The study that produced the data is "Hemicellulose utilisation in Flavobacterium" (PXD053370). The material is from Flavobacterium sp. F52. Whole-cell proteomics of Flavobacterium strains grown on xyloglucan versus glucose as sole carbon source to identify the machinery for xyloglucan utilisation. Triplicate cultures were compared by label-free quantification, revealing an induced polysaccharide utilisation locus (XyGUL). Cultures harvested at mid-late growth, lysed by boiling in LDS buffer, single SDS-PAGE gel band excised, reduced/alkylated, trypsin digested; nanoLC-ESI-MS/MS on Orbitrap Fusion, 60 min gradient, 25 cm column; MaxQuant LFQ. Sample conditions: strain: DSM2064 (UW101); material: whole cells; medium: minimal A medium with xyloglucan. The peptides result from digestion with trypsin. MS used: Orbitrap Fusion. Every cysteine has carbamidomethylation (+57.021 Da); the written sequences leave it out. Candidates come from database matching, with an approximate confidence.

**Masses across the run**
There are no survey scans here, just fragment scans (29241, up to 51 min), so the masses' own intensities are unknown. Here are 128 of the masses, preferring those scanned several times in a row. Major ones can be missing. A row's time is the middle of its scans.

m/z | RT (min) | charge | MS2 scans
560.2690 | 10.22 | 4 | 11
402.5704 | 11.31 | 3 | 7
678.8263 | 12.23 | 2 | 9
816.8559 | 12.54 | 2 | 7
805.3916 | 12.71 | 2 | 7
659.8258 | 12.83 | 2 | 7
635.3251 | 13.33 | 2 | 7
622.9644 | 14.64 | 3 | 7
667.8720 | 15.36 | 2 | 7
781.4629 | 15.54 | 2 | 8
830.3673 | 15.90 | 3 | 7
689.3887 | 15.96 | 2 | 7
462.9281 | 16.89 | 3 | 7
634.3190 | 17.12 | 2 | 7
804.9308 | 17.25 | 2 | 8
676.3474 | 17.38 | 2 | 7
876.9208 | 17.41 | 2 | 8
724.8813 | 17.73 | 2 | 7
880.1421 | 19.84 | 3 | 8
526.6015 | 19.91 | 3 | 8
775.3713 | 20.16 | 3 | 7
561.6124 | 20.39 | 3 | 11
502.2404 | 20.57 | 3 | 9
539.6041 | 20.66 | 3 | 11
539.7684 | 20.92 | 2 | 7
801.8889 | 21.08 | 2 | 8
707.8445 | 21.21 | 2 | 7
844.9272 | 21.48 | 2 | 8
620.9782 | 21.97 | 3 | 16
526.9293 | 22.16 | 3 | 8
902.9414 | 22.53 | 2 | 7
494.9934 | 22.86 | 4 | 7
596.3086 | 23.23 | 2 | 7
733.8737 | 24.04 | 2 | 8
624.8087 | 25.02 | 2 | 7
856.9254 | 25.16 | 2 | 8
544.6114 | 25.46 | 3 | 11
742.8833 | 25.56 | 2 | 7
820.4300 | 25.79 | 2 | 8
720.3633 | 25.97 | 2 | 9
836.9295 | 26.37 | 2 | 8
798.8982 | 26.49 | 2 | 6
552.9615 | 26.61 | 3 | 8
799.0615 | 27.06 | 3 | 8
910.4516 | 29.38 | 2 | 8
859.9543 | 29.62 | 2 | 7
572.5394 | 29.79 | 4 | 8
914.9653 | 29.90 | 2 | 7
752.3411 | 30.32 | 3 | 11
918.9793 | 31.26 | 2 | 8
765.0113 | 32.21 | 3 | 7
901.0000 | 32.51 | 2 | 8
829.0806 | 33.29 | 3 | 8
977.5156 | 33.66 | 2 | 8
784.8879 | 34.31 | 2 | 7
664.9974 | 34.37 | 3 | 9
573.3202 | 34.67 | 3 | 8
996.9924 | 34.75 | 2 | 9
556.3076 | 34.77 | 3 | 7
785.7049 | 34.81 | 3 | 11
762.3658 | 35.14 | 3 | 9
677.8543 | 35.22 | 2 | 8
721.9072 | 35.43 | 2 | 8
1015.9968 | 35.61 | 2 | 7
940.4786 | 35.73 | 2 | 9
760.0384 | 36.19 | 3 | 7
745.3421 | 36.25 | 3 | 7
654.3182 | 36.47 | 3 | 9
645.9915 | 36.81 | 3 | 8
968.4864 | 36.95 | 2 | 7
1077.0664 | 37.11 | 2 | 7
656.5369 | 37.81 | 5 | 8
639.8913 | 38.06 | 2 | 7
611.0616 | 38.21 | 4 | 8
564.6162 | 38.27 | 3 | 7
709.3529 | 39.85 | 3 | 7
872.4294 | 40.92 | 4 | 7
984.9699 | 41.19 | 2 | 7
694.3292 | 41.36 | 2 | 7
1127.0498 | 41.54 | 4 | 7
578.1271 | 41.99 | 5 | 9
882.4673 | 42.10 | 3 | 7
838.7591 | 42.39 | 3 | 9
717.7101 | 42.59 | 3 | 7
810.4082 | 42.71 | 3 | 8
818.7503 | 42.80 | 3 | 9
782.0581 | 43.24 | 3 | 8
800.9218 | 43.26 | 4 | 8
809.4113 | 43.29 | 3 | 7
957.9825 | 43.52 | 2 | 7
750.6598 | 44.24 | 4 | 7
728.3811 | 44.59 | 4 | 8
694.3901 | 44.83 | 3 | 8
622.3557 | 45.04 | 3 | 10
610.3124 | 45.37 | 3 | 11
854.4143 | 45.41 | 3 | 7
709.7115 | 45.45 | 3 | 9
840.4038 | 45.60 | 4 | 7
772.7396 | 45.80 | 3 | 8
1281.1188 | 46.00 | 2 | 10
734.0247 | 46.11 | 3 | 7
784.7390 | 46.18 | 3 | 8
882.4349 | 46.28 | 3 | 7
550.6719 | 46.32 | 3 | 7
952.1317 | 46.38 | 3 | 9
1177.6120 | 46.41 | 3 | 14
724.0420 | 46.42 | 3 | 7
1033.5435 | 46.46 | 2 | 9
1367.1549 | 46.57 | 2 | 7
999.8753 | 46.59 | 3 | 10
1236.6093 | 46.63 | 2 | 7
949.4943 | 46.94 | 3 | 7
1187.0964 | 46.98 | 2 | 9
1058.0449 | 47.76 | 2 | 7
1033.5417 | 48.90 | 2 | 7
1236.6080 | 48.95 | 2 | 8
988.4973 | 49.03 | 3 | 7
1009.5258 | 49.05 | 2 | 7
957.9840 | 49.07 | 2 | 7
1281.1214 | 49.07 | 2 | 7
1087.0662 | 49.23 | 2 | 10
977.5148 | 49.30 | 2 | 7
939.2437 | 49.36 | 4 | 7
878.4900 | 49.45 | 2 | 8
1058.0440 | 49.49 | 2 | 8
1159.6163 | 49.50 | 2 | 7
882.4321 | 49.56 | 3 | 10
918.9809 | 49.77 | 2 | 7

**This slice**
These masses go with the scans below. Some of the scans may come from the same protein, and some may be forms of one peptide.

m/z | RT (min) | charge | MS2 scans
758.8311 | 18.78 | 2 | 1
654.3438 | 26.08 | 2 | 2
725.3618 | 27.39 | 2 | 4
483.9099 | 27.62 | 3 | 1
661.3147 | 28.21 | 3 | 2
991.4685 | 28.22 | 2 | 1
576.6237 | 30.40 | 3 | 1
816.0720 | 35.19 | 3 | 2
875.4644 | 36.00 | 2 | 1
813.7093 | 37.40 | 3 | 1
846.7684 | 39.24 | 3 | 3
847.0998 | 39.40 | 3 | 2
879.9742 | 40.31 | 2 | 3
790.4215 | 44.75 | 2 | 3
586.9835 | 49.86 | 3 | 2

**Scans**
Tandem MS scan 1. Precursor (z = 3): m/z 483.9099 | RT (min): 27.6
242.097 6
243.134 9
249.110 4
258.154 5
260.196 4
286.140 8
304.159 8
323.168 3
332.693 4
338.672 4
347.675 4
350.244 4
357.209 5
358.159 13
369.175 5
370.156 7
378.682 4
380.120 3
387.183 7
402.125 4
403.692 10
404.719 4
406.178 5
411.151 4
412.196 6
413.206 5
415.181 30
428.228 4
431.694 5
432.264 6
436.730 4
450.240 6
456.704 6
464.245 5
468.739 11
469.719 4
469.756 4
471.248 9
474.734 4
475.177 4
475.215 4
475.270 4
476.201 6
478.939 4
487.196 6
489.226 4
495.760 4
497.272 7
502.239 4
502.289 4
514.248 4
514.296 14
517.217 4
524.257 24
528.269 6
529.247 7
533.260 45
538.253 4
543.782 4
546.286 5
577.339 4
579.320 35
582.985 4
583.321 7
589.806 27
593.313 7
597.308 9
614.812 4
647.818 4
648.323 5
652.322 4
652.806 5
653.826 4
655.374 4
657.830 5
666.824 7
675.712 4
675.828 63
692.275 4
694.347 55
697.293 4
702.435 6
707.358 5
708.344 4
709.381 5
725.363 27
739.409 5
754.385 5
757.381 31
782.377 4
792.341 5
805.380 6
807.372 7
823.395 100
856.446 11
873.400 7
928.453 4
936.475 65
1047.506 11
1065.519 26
Matched peaks:
304.159	y2 +ER
579.320	y4 +FK
694.347	y5 +D
347.675	y5++
823.395	y6 +E
412.196	y6++
936.475	y7 +L
468.739	y7++
1065.519	y8 +E
533.260	y8++
589.806	y9++ +I
675.828	y11++ +GD
514.248	b5
338.672	y5-H2O++
805.380	y6-H2O
403.692	y6-NH3++
1047.506	y8-H2O
524.257	y8-H2O++
666.824	y11-H2O++
725.363	p++
243.134	IE internal
286.140	GDI internal
358.159	DIE internal
415.181	GDIE internal
Candidate: VGDIELEDFKER, probability 99%
From: Adenylosuccinate synthetase (purA, A0A444VXY7, Flavobacterium anhuiense)

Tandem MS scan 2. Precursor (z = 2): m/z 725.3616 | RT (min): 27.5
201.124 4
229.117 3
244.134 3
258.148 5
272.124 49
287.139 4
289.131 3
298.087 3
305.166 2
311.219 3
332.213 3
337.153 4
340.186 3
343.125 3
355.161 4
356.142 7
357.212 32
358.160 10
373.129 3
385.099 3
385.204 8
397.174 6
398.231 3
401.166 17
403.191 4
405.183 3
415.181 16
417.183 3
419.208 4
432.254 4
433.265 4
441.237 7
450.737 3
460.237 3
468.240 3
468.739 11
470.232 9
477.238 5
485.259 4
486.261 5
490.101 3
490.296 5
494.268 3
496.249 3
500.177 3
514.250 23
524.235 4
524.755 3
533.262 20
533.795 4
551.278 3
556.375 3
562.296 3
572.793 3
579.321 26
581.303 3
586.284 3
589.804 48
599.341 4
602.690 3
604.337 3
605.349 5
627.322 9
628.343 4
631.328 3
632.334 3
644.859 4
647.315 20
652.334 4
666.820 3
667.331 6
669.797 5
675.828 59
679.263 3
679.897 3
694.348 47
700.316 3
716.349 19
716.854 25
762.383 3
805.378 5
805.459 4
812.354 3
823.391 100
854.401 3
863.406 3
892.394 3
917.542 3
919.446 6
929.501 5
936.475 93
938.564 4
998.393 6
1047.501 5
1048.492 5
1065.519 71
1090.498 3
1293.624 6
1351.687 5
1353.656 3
Same neutral mass as scan 1, in a different charge state and at about the same time. The peaks in common include that scan's y5, y6, y7, y7++, y8, y8++, y9++ and y11++.
Matched peaks:
432.254	y3 +KER
579.321	y4 +F
694.348	y5 +D
823.391	y6 +E
936.475	y7 +L
468.739	y7++
1065.519	y8 +E
533.262	y8++
589.804	y9++ +I
1293.624	y10 +D
647.315	y10++
675.828	y11++ +G
272.124	b3 +VGD
385.204	b4 +I
514.250	b5 +E
287.139	y2-NH3
562.296	y4-NH3
805.378	y6-H2O
403.191	y6-H2O++
919.446	y7-NH3
1047.501	y8-H2O
1048.492	y8-NH3
524.755	y8-NH3++
666.820	y11-H2O++
357.212	a4
716.349	p-H2O++
716.854	p-NH3++
201.124	DI-CO internal
229.117	DI internal
358.160	DIE internal
415.181	GDIE internal
485.259	IELE internal
Candidate: VGDIELEDFKER, probability 99%
From: Adenylosuccinate synthetase (purA, A0A444VXY7, Flavobacterium anhuiense)

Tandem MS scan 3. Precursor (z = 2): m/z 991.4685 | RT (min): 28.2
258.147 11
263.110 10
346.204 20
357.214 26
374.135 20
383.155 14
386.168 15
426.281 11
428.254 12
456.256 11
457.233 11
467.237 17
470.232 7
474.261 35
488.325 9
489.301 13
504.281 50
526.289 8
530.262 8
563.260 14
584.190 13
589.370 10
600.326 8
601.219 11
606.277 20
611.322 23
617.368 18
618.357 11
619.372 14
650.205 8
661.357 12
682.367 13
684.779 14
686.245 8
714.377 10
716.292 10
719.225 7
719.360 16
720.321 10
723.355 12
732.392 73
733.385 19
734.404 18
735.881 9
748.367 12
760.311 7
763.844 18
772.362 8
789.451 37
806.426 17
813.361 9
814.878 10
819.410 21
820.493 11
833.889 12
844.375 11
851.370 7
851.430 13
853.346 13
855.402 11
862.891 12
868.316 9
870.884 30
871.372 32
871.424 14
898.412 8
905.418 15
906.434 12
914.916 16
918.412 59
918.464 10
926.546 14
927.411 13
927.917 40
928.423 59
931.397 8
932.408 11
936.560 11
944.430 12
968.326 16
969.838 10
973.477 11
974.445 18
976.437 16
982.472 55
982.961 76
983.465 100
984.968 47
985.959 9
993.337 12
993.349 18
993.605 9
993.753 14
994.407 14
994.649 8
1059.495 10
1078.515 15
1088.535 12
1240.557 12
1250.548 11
Matched peaks:
346.204	y3 +AQK
474.261	y4 +Q
611.322	y5 +H
905.418	y7 +YM
1250.548	y10 +SEE
813.361	y13++ +FID
870.884	y14++ +D
927.411	y15++ +L
357.214	b3 +KLD
504.281	b4 +F
617.368	b5 +I
732.392	b6 +D
819.410	b7 +S
1240.557	b10 +EEY
918.412	b15++
258.147	y2-NH3
456.256	y4-H2O
457.233	y4-NH3
600.326	b5-NH3
714.377	b6-H2O
1059.495	b9-H2O
530.262	b9-H2O++
589.370	a5
982.472	p-H2O++
982.961	p-NH3++
983.465	p-NH3++ M+1
Candidate: KLDFIDSEEYMHQAQK, probability 99%
From: Adenylosuccinate synthetase (purA, A0A444VXY7, Flavobacterium anhuiense)

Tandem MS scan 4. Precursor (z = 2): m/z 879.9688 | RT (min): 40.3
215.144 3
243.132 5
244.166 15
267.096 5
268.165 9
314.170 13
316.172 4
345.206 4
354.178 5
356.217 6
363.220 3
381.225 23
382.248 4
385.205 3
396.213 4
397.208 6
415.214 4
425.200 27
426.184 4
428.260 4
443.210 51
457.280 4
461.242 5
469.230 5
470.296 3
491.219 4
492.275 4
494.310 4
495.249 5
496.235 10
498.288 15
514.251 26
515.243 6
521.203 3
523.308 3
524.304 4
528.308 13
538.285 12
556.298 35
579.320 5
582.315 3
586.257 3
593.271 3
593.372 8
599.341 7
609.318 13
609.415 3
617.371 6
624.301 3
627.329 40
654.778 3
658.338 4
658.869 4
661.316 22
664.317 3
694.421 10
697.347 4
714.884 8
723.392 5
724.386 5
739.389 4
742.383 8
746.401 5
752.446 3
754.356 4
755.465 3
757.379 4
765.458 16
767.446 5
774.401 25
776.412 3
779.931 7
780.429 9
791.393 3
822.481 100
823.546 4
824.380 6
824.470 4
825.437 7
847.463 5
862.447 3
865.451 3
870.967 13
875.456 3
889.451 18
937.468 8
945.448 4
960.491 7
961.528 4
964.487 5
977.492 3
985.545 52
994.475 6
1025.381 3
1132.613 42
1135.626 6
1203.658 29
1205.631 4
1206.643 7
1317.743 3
Matched peaks:
244.166	y2 +PK
381.225	y3 +H
494.310	y4 +I
593.372	y5 +V
694.421	y6 +T
765.458	y7 +A
822.481	y8 +G
985.545	y9 +Y
1132.613	y10 +F
1203.658	y11 +A
658.869	y12++ +L
723.392	y13++ +E
779.931	y14++ +I
314.170	b3 +EAI
443.210	b4 +E
556.298	b5 +L
627.329	b6 +A
774.401	b7 +F
937.468	b8 +Y
994.475	b9 +G
714.884	y13-NH3++
425.200	b4-H2O
538.285	b5-H2O
609.318	b6-H2O
599.341	a6
870.967	p-H2O++
243.132	IE internal
356.217	IEL internal
780.429	y14++ M+1
Candidate: EAIELAFYGATVIHPK, probability 99%
From: Aspartokinase (NU08_1546, A0A444W0M8, Flavobacterium anhuiense)

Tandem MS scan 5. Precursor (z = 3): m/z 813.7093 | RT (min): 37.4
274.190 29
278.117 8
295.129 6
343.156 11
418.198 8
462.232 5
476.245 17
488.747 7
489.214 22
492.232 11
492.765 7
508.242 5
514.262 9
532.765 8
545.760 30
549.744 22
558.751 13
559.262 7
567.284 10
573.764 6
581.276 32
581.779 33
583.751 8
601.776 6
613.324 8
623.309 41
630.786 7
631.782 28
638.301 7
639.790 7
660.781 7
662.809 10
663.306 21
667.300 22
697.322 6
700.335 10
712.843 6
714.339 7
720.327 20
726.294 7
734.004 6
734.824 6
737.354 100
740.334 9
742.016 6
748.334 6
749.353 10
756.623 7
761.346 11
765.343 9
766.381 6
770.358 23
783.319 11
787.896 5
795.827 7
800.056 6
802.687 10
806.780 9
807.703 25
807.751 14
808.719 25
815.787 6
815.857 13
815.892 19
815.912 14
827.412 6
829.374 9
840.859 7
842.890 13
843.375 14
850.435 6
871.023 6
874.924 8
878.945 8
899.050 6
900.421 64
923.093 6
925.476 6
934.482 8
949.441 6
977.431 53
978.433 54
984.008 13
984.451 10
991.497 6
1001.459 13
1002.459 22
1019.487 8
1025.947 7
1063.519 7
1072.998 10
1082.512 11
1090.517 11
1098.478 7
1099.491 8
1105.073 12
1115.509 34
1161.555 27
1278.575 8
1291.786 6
Matched peaks:
274.190	y2 +VR
476.245	y4 +SD
623.309	y5 +F
737.354	y6 +N
900.421	y7 +Y
1001.459	y8 +T
1115.509	y9 +N
1278.575	y10 +Y
639.790	y10++
278.117	b2 +NY
977.431	b8
489.214	b8++
1090.517	b9 +I
545.760	b9++
1161.555	b10 +A
581.276	b10++
662.809	b11++ +Y
770.358	b13++ +NT
1025.947	b17++
720.327	y6-NH3
984.451	y8-NH3
492.232	y8-H2O++
1098.478	y9-NH3
549.744	y9-NH3++
630.786	y10-H2O++
1072.998	y18-NH3++
761.346	b13-H2O++
842.890	b14-H2O++
843.375	b14-NH3++
949.441	a8
807.703	p-H2O+++
462.232	IAYN internal
514.262	ERDL internal
581.779	b10++ M+1
978.433	b8 M+1
1099.491	y9-NH3 M+1
Candidate: NYGERDLEIAYNTYNFSDVR, probability 99%

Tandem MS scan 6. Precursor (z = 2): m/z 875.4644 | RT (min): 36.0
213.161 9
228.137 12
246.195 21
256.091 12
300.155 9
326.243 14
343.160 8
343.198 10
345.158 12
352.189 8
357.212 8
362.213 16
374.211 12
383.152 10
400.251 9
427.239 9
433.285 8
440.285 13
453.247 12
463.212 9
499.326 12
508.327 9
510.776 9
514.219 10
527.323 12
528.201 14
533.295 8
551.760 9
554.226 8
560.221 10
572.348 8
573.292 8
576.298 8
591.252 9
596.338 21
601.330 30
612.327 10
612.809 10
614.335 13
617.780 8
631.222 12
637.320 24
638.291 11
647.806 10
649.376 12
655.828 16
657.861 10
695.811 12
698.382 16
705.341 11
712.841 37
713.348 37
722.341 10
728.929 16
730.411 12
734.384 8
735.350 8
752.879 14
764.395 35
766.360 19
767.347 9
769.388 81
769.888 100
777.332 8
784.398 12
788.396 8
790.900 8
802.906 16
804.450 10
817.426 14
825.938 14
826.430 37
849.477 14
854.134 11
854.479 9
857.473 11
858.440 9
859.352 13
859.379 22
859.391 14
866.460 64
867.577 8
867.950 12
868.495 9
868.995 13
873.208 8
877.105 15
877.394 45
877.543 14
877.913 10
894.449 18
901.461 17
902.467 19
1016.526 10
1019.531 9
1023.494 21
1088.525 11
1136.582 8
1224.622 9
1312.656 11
Matched peaks:
637.320	y5
766.360	y6 +E
894.449	y7 +K
1023.494	y8 +E
1136.582	y9 +I
655.828	y11++ +SS
712.841	y12++ +N
769.388	y13++ +L
825.938	y14++ +L
213.161	b2 +VL
326.243	b3 +L
440.285	b4 +N
527.323	b5 +S
752.879	b13++
343.198	y3-H2O
817.426	y14-NH3++
596.338	b6-H2O
499.326	a5
866.460	p-H2O++
713.348	y12++ M+1
769.888	y13++ M+1
Candidate: VLLNSSIEKEFEDVK, probability 99%

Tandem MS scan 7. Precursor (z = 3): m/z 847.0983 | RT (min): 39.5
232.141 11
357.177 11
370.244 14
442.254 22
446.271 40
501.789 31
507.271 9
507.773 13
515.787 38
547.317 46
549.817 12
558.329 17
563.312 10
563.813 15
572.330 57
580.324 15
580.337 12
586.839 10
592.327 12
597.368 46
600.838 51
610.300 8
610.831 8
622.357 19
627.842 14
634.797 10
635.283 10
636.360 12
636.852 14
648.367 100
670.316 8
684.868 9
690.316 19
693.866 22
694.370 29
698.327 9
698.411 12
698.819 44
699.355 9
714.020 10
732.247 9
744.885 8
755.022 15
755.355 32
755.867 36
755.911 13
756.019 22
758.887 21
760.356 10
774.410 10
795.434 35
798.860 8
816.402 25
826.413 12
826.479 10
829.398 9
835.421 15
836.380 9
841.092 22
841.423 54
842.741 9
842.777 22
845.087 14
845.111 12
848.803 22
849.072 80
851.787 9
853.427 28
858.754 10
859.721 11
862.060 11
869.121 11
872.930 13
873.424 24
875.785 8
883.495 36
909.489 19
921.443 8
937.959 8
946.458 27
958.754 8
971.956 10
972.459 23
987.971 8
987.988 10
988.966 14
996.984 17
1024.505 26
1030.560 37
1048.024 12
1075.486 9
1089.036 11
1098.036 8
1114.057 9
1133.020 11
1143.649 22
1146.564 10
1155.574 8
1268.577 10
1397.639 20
Matched peaks:
232.141	y2 +GR
446.271	y4 +TL
547.317	y5 +T
648.367	y6 +T
795.434	y7 +F
909.489	y8 +N
1024.505	y9 +N[+0.9840]
1268.577	y11 +DE
634.797	y11++
670.316	y12++ +A
698.819	y13++ +G
755.355	y14++ +L
921.443	y17++ +QGF
971.956	y18++ +T
370.244	b3 +KQL
597.368	b5 +NI
698.411	b6 +T
826.479	b7 +Q
883.495	b8 +G
442.254	b8++
1030.560	b9 +F
515.787	b9++
1143.649	b10 +L
572.330	b10++
600.838	b11++ +G
636.360	b12++ +A
693.866	b13++ +D
872.930	b16++ +EN[+0.9840]N
946.458	b17++ +F
996.984	b18++ +T
1098.036	b20++ +TT
690.316	y13-NH3++
580.337	b5-NH3
507.271	b9-NH3++
563.813	b10-NH3++
592.327	b11-NH3++
627.842	b12-NH3++
684.868	b13-H2O++
937.959	b17-NH3++
987.988	b18-H2O++
1089.036	b20-H2O++
841.092	p-H2O+++
841.423	p-NH3+++
357.177	LGAD internal
694.370	b13++ M+1
873.424	b16++ M+1
972.459	y18++ M+1
Candidate: KQLNITQGFLGADEN[+0.9840]NFTTTLGR, probability 80%; alternatively KQLNITQGFLGADENN[+0.9840]FTTTLGR, probability 15%
From: Aspartokinase (NU08_1546, A0A444W0M8, Flavobacterium anhuiense)

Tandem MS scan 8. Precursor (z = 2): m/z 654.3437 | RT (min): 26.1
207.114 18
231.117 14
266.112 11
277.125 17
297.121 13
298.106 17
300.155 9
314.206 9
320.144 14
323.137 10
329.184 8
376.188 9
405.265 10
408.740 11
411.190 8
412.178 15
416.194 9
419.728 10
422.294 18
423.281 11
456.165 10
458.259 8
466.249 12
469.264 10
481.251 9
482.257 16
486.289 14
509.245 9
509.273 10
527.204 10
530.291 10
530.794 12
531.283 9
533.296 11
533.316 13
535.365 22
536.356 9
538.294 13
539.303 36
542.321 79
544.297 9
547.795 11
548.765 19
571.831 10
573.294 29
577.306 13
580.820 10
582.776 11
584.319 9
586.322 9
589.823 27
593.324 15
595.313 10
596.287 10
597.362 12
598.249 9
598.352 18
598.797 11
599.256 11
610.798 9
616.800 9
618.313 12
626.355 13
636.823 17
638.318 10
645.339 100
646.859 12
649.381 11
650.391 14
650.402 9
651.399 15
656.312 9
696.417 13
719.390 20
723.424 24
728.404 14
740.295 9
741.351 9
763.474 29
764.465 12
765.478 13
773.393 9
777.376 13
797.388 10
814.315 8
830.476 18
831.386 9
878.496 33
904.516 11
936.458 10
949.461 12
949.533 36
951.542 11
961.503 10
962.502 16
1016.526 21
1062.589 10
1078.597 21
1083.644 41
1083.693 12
Matched peaks:
535.365	y4
650.391	y5 +D
763.474	y6 +L
878.496	y7 +D
949.533	y8 +A
539.303	y9++ +Q
589.823	y10++ +T
530.291	y9-H2O++
530.794	y9-NH3++
580.820	y10-H2O++
412.178	b4-H2O
527.204	b5-H2O
645.339	p-H2O++
300.155	ADL internal
376.188	DLF internal
Candidate: ETQADLDLFKK, probability 99%

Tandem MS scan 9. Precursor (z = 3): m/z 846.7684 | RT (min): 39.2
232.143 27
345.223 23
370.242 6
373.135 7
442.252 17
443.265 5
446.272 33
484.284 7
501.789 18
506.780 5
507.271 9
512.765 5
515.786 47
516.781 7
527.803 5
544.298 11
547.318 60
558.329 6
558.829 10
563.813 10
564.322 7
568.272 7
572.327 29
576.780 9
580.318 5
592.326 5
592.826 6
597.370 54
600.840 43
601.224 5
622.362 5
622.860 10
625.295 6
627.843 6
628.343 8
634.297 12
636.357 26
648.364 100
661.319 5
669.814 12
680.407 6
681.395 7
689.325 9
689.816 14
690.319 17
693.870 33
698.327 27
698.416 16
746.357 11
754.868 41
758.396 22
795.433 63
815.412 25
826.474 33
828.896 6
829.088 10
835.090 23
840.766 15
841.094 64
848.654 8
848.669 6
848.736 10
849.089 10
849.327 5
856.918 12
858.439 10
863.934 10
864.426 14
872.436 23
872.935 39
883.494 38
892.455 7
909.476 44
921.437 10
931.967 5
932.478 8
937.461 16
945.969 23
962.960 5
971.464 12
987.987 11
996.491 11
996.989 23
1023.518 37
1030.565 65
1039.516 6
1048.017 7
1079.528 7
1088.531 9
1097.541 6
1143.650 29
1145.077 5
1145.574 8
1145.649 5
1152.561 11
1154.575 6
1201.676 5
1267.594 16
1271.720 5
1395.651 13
Matched peaks:
345.223	y3 +LGR
446.272	y4 +T
547.318	y5 +T
648.364	y6 +T
795.433	y7 +F
909.476	y8 +N
1023.518	y9 +N
1152.561	y10 +E
576.780	y10++
1267.594	y11 +D
634.297	y11++
669.814	y12++ +A
1395.651	y13 +G
698.327	y13++
754.868	y14++ +L
856.918	y16++ +GF
971.464	y18++ +TQ
370.242	b3 +KQL
484.284	b4 +N
597.370	b5 +I
698.416	b6 +T
826.474	b7 +Q
883.494	b8 +G
442.252	b8++
1030.565	b9 +F
515.786	b9++
1143.650	b10 +L
572.327	b10++
600.840	b11++ +G
636.357	b12++ +A
693.870	b13++ +D
758.396	b14++ +E
815.412	b15++ +N
872.436	b16++ +N
945.969	b17++ +F
996.491	b18++ +T
1097.541	b20++ +TT
892.455	y8-NH3
568.272	y10-NH3++
625.295	y11-H2O++
689.325	y13-H2O++
689.816	y13-NH3++
746.357	y14-NH3++
962.960	y18-NH3++
680.407	b6-H2O
681.395	b6-NH3
506.780	b9-H2O++
507.271	b9-NH3++
563.813	b10-NH3++
592.326	b11-NH3++
627.843	b12-NH3++
937.461	b17-NH3++
987.987	b18-NH3++
1088.531	b20-H2O++
1145.077	b21-H2O++
1145.574	b21-NH3++
840.766	p-H2O+++
841.094	p-NH3+++
373.135	GADE internal
592.826	b11-NH3++ M+1
628.343	b12-NH3++ M+1
690.319	y13-NH3++ M+1
872.935	b16++ M+1
996.989	b18++ M+1
Candidate: KQLNITQGFLGADENNFTTTLGR, probability 99%
From: Aspartokinase (NU08_1546, A0A444W0M8, Flavobacterium anhuiense)

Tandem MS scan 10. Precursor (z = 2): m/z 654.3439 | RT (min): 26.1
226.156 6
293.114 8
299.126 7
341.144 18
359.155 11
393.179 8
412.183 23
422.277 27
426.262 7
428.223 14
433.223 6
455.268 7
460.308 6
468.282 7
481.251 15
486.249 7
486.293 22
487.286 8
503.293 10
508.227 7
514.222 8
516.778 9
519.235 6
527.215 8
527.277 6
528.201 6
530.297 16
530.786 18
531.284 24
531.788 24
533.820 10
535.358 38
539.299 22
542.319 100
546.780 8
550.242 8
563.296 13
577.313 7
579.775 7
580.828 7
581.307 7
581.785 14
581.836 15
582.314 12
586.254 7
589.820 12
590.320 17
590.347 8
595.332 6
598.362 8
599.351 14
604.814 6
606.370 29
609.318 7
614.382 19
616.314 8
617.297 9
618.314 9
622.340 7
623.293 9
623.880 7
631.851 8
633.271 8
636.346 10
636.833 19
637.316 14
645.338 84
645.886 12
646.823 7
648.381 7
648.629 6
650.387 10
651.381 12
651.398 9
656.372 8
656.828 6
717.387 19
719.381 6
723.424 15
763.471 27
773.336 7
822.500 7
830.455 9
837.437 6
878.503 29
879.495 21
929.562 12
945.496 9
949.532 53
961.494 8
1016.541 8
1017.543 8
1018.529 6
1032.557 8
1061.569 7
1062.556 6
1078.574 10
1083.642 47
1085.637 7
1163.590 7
The same precursor as scan 8 and at about the same time. Shared peaks include scan 8's y4, y5, y6, y7, y8, y9++ and y10++.
Matched peaks:
422.277	y3 +FKK
535.358	y4 +L
650.387	y5 +D
763.471	y6 +L
878.503	y7 +D
949.532	y8 +A
539.299	y9++ +Q
589.820	y10++ +T
359.155	b3 +ETQ
773.336	b7
530.297	y9-H2O++
530.786	y9-NH3++
581.307	y10-NH3++
341.144	b3-H2O
412.183	b4-H2O
527.215	b5-H2O
528.201	b5-NH3
645.338	p-H2O++
531.284	y9-NH3++ M+1
531.788	y9-NH3++ M+2
590.320	y10++ M+1
Candidate: ETQADLDLFKK, probability 99%

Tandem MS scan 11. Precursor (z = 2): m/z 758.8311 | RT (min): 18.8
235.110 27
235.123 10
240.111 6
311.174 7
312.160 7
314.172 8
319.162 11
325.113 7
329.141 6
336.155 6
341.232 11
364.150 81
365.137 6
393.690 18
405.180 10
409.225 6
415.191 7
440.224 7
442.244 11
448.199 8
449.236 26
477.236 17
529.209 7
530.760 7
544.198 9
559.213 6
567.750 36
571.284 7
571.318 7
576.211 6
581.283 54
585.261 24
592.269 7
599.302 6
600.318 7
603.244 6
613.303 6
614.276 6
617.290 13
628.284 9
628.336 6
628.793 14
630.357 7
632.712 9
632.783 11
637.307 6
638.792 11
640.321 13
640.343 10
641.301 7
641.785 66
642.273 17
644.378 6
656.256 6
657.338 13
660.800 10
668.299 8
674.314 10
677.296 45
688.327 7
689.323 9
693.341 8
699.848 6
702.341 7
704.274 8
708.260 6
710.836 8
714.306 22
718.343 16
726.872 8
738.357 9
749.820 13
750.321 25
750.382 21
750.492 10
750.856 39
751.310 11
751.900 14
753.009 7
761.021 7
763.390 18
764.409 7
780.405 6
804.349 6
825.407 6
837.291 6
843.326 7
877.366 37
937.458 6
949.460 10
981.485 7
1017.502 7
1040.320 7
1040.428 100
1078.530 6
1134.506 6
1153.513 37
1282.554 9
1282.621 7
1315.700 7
Matched peaks:
319.162	y3 +DGK
448.199	y4 +E
585.261	y5 +H
714.306	y6 +E
877.366	y7 +Y
1040.428	y8 +Y
1153.513	y9 +I
1282.554	y10 +E
641.785	y10++
677.296	y11++ +A
235.110	b2 +YA
364.150	b3 +E
477.236	b4 +I
632.783	y10-H2O++
668.299	y11-H2O++
336.155	a3
449.236	a4
749.820	p-H2O++
750.321	p-NH3++
314.172	AEI internal
559.213	YEHE internal
Candidate: YAEIYYEHEDGK, probability 99%

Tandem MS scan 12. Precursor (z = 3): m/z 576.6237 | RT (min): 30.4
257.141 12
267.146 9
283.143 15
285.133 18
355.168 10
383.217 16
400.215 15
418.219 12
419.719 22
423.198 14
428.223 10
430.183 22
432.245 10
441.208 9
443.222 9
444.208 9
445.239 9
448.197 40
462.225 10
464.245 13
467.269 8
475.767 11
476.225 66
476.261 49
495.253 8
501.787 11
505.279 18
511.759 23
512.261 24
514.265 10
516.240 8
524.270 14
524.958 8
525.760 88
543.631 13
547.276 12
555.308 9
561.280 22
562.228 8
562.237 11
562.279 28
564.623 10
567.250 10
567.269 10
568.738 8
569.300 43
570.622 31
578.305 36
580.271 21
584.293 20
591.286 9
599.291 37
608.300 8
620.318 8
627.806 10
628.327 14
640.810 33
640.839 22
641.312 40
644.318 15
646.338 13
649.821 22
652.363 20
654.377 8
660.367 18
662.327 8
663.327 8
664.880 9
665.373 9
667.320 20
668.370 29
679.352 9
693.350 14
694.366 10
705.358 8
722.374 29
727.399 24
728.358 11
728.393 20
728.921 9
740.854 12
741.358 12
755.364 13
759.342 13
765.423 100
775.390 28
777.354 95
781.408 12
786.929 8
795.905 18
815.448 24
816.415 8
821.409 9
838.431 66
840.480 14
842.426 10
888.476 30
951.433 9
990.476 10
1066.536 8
Matched peaks:
524.270	y4
652.363	y5 +K
781.408	y6 +E
838.431	y7 +G
419.719	y7++
476.261	y8++ +L
1066.536	y9 +D
584.293	y10++ +T
640.839	y11++ +I
722.374	y12++ +Y
795.905	y13++ +F
285.133	b2 +HF
448.197	b3 +Y
561.280	b4 +I
662.327	b5 +T
777.354	b6 +D
667.320	b11++
740.854	b12++ +F
821.409	y7-NH3
430.183	b3-H2O
644.318	b5-H2O
759.342	b6-H2O
257.141	a2
570.622	p-H2O+++
444.208	GEKE internal
741.358	b12++ M+1
Candidate: HFYITDLGEKEFTK, probability 99%

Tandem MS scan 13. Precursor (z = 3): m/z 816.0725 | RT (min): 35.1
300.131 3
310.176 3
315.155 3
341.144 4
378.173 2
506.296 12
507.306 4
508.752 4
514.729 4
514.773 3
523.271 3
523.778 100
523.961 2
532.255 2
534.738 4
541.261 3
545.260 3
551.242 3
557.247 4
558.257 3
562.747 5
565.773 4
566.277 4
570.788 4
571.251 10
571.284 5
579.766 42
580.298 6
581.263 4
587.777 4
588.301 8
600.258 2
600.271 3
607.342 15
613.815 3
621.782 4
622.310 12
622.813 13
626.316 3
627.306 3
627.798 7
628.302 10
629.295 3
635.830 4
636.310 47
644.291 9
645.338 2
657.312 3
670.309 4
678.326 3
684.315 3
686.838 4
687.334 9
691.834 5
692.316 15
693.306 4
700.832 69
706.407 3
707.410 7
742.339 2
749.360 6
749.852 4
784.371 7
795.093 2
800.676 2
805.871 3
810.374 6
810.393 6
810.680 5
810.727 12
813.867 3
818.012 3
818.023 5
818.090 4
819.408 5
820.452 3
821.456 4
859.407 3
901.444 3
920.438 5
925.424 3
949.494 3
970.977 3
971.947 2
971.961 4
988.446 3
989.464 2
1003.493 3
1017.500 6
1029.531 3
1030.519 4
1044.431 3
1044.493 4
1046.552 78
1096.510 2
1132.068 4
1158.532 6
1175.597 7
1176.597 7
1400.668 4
Matched peaks:
310.176	y2 +YK
506.296	y4 +PV
607.342	y5 +T
706.407	y6 +V
820.452	y7 +N
949.494	y8 +E
1046.552	y9 +P
523.778	y9++
1175.597	y10 +E
588.301	y10++
1017.500	y17++
300.131	b3 +GQN
784.371	b7
1044.493	b9 +PY
1158.532	b10 +N
579.766	b10++
636.310	b11++ +I
1400.668	b12 +E
700.832	b12++
749.360	b13++ +P
813.867	b14++ +E
920.438	b16++ +NV
1029.531	y9-NH3
514.773	y9-H2O++
635.830	y11-H2O++
571.251	b10-NH3++
627.306	b11-H2O++
627.798	b11-NH3++
691.834	b12-H2O++
692.316	b12-NH3++
810.393	p-NH3+++
341.144	PEN internal
541.261	PENVT internal
628.302	b11-NH3++ M+1
810.727	p-NH3+++ M+1
1176.597	y10 M+1
Candidate: GQNISHFPYNIEPENVTPVYK, probability 99%
From: Adenylosuccinate synthetase (purA, A0A444VXY7, Flavobacterium anhuiense)

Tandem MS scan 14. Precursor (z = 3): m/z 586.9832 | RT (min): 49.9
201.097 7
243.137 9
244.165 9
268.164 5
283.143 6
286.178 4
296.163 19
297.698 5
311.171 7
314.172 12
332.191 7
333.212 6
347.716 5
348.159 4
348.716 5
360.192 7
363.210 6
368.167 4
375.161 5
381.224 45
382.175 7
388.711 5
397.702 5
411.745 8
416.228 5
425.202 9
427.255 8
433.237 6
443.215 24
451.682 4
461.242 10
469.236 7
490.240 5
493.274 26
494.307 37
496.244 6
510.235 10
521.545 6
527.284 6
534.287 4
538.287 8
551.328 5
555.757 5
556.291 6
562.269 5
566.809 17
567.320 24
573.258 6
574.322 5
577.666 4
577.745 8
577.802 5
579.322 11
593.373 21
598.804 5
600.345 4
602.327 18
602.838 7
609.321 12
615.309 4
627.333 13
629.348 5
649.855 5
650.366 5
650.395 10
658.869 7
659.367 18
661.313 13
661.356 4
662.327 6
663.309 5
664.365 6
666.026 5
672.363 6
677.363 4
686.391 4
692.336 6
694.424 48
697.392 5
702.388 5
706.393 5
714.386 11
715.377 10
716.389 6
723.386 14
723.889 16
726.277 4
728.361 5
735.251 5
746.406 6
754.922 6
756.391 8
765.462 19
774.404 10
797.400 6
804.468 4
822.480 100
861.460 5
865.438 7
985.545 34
Same neutral mass as scan 4, at another charge, but 10 min later. Shared peaks include scan 4's y4, y5, y6, y7, y8, y9, y12++ and y13++.
Matched peaks:
244.165	y2 +PK
381.224	y3 +H
494.307	y4 +I
593.373	y5 +V
694.424	y6 +T
347.716	y6++
765.462	y7 +A
822.480	y8 +G
411.745	y8++
985.545	y9 +Y
493.274	y9++
566.809	y10++ +F
602.327	y11++ +A
658.869	y12++ +L
723.386	y13++ +E
314.172	b3 +EAI
443.215	b4 +E
556.291	b5 +L
627.333	b6 +A
774.404	b7 +F
363.210	y3-H2O
804.468	y8-H2O
649.855	y12-H2O++
650.366	y12-NH3++
714.386	y13-H2O++
296.163	b3-H2O
425.202	b4-H2O
538.287	b5-H2O
609.321	b6-H2O
756.391	b7-H2O
286.178	a3
746.406	a7
382.175	AFY internal
427.255	AIEL internal
723.889	y13++ M+1
Candidate: EAIELAFYGATVIHPK, probability 99%
From: Aspartokinase (NU08_1546, A0A444W0M8, Flavobacterium anhuiense)

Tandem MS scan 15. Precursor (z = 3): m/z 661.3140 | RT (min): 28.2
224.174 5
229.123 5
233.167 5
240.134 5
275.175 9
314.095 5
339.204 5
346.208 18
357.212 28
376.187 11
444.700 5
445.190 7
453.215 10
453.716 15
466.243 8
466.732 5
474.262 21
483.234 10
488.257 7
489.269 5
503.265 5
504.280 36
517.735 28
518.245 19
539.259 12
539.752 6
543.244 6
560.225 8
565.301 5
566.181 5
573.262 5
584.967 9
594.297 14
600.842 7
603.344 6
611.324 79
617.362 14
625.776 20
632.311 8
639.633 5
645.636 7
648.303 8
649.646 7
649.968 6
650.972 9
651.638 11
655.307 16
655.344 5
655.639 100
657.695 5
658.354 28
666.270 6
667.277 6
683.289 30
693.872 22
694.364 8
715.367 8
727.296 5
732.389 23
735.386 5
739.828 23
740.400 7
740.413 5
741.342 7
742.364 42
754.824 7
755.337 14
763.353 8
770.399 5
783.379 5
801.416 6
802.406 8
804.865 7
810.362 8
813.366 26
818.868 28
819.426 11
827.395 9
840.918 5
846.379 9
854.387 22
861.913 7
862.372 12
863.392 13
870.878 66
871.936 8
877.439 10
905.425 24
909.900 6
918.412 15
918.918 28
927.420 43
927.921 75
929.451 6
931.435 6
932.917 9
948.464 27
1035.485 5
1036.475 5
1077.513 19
Same neutral mass as scan 3, at another charge and at about the same time. Recurring here: scan 3's b15++, y3, y4, y5, y7, y13++, y14++ and y15++.
Matched peaks:
346.208	y3 +AQK
474.262	y4 +Q
611.324	y5 +H
742.364	y6 +M
905.425	y7 +Y
453.215	y7++
517.735	y8++ +E
625.776	y10++ +SE
683.289	y11++ +D
739.828	y12++ +I
813.366	y13++ +F
870.878	y14++ +D
927.420	y15++ +L
357.212	b3 +KLD
504.280	b4 +F
617.362	b5 +I
732.389	b6 +D
819.426	b7 +S
948.464	b8 +E
1077.513	b9 +E
539.259	b9++
818.868	b13++
854.387	b14++ +A
918.412	b15++ +Q
229.123	y4-NH3++
594.297	y5-NH3
444.700	y7-NH3++
862.372	y14-NH3++
224.174	b2-H2O
339.204	b3-H2O
715.367	b6-NH3
801.416	b7-H2O
931.435	b8-NH3
810.362	b13-NH3++
909.900	b15-NH3++
655.307	p-H2O+++
655.639	p-NH3+++
376.187	LDF internal
445.190	IDSE internal
489.269	LDFI internal
560.225	YMHQ internal
918.918	b15++ M+1
927.921	y15++ M+1
Candidate: KLDFIDSEEYMHQAQK, probability 99%
From: Adenylosuccinate synthetase (purA, A0A444VXY7, Flavobacterium anhuiense)

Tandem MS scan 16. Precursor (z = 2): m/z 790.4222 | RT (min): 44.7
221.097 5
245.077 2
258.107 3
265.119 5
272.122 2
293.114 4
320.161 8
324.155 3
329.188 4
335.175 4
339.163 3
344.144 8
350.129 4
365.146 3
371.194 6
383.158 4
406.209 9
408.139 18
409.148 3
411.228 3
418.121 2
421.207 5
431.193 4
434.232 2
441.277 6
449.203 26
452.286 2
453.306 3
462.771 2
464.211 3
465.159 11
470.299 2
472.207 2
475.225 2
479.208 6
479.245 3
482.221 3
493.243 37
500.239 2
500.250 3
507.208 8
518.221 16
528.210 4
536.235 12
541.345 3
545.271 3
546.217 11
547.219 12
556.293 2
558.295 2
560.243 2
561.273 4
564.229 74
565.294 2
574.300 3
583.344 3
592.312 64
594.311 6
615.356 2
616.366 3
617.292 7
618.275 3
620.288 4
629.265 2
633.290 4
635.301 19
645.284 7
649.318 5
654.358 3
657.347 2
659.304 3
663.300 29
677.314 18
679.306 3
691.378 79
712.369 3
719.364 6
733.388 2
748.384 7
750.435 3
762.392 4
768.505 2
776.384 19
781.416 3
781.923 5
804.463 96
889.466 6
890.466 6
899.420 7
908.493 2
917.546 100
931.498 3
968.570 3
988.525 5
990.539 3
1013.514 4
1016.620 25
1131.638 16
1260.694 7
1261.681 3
Matched peaks:
335.175	y3 +MGK
406.209	y4 +A
493.243	y5 +S
592.312	y6 +V
691.378	y7 +V
804.463	y8 +L
917.546	y9 +I
1016.620	y10 +V
1131.638	y11 +D
1260.694	y12 +E
712.369	y13++ +Y
320.161	b3 +VGY
449.203	b4 +E
564.229	b5 +D
663.300	b6 +V
776.384	b7 +I
889.466	b8 +L
988.525	b9 +V
475.225	y5-H2O
574.300	y6-H2O
431.193	b4-H2O
546.217	b5-H2O
645.284	b6-H2O
421.207	a4
536.235	a5
635.301	a6
748.384	a7
781.416	p-H2O++
781.923	p-NH3++
245.077	ED internal
265.119	YE-CO internal
293.114	YE internal
344.144	EDV internal
408.139	YED internal
465.159	GYED internal
507.208	YEDV internal
890.466	b8 M+1
Candidate: VGYEDVILVVSAMGK, probability 99%
From: Aspartokinase (NU08_1546, A0A444W0M8, Flavobacterium anhuiense)

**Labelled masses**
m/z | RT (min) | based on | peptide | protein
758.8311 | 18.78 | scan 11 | YAEIYYEHEDGK | -
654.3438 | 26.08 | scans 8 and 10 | ETQADLDLFKK | -
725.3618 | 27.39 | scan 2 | VGDIELEDFKER | purA
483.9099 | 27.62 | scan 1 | VGDIELEDFKER | purA
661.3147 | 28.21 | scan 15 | KLDFIDSEEYMHQAQK | purA
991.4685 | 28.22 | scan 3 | KLDFIDSEEYMHQAQK | purA
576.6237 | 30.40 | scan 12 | HFYITDLGEKEFTK | -
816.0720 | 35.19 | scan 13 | GQNISHFPYNIEPENVTPVYK | purA
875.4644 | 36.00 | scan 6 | VLLNSSIEKEFEDVK | -
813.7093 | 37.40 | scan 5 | NYGERDLEIAYNTYNFSDVR | -
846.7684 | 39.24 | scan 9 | KQLNITQGFLGADENNFTTTLGR | Aspartokinase (A0A444W0M8)
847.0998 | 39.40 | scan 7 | KQLNITQGFLGADEN[+0.9840]NFTTTLGR (site uncertain) | Aspartokinase (A0A444W0M8)
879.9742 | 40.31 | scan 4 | EAIELAFYGATVIHPK | Aspartokinase (A0A444W0M8)
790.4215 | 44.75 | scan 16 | VGYEDVILVVSAMGK | Aspartokinase (A0A444W0M8)
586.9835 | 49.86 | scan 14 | EAIELAFYGATVIHPK | Aspartokinase (A0A444W0M8)

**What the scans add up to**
- Scans 1, 2, 3, 13 and 15: 3 peptides of Adenylosuccinate synthetase (purA, A0A444VXY7, Flavobacterium anhuiense). These scans cover residues 148-159, 198-213 and 351-371 of its 423 residues.
- Scans 4, 7, 9, 14 and 16: 3 peptides of Aspartokinase (NU08_1546, A0A444W0M8, Flavobacterium anhuiense). These scans cover residues 27-41, 175-197 and 246-261 of its 419 residues.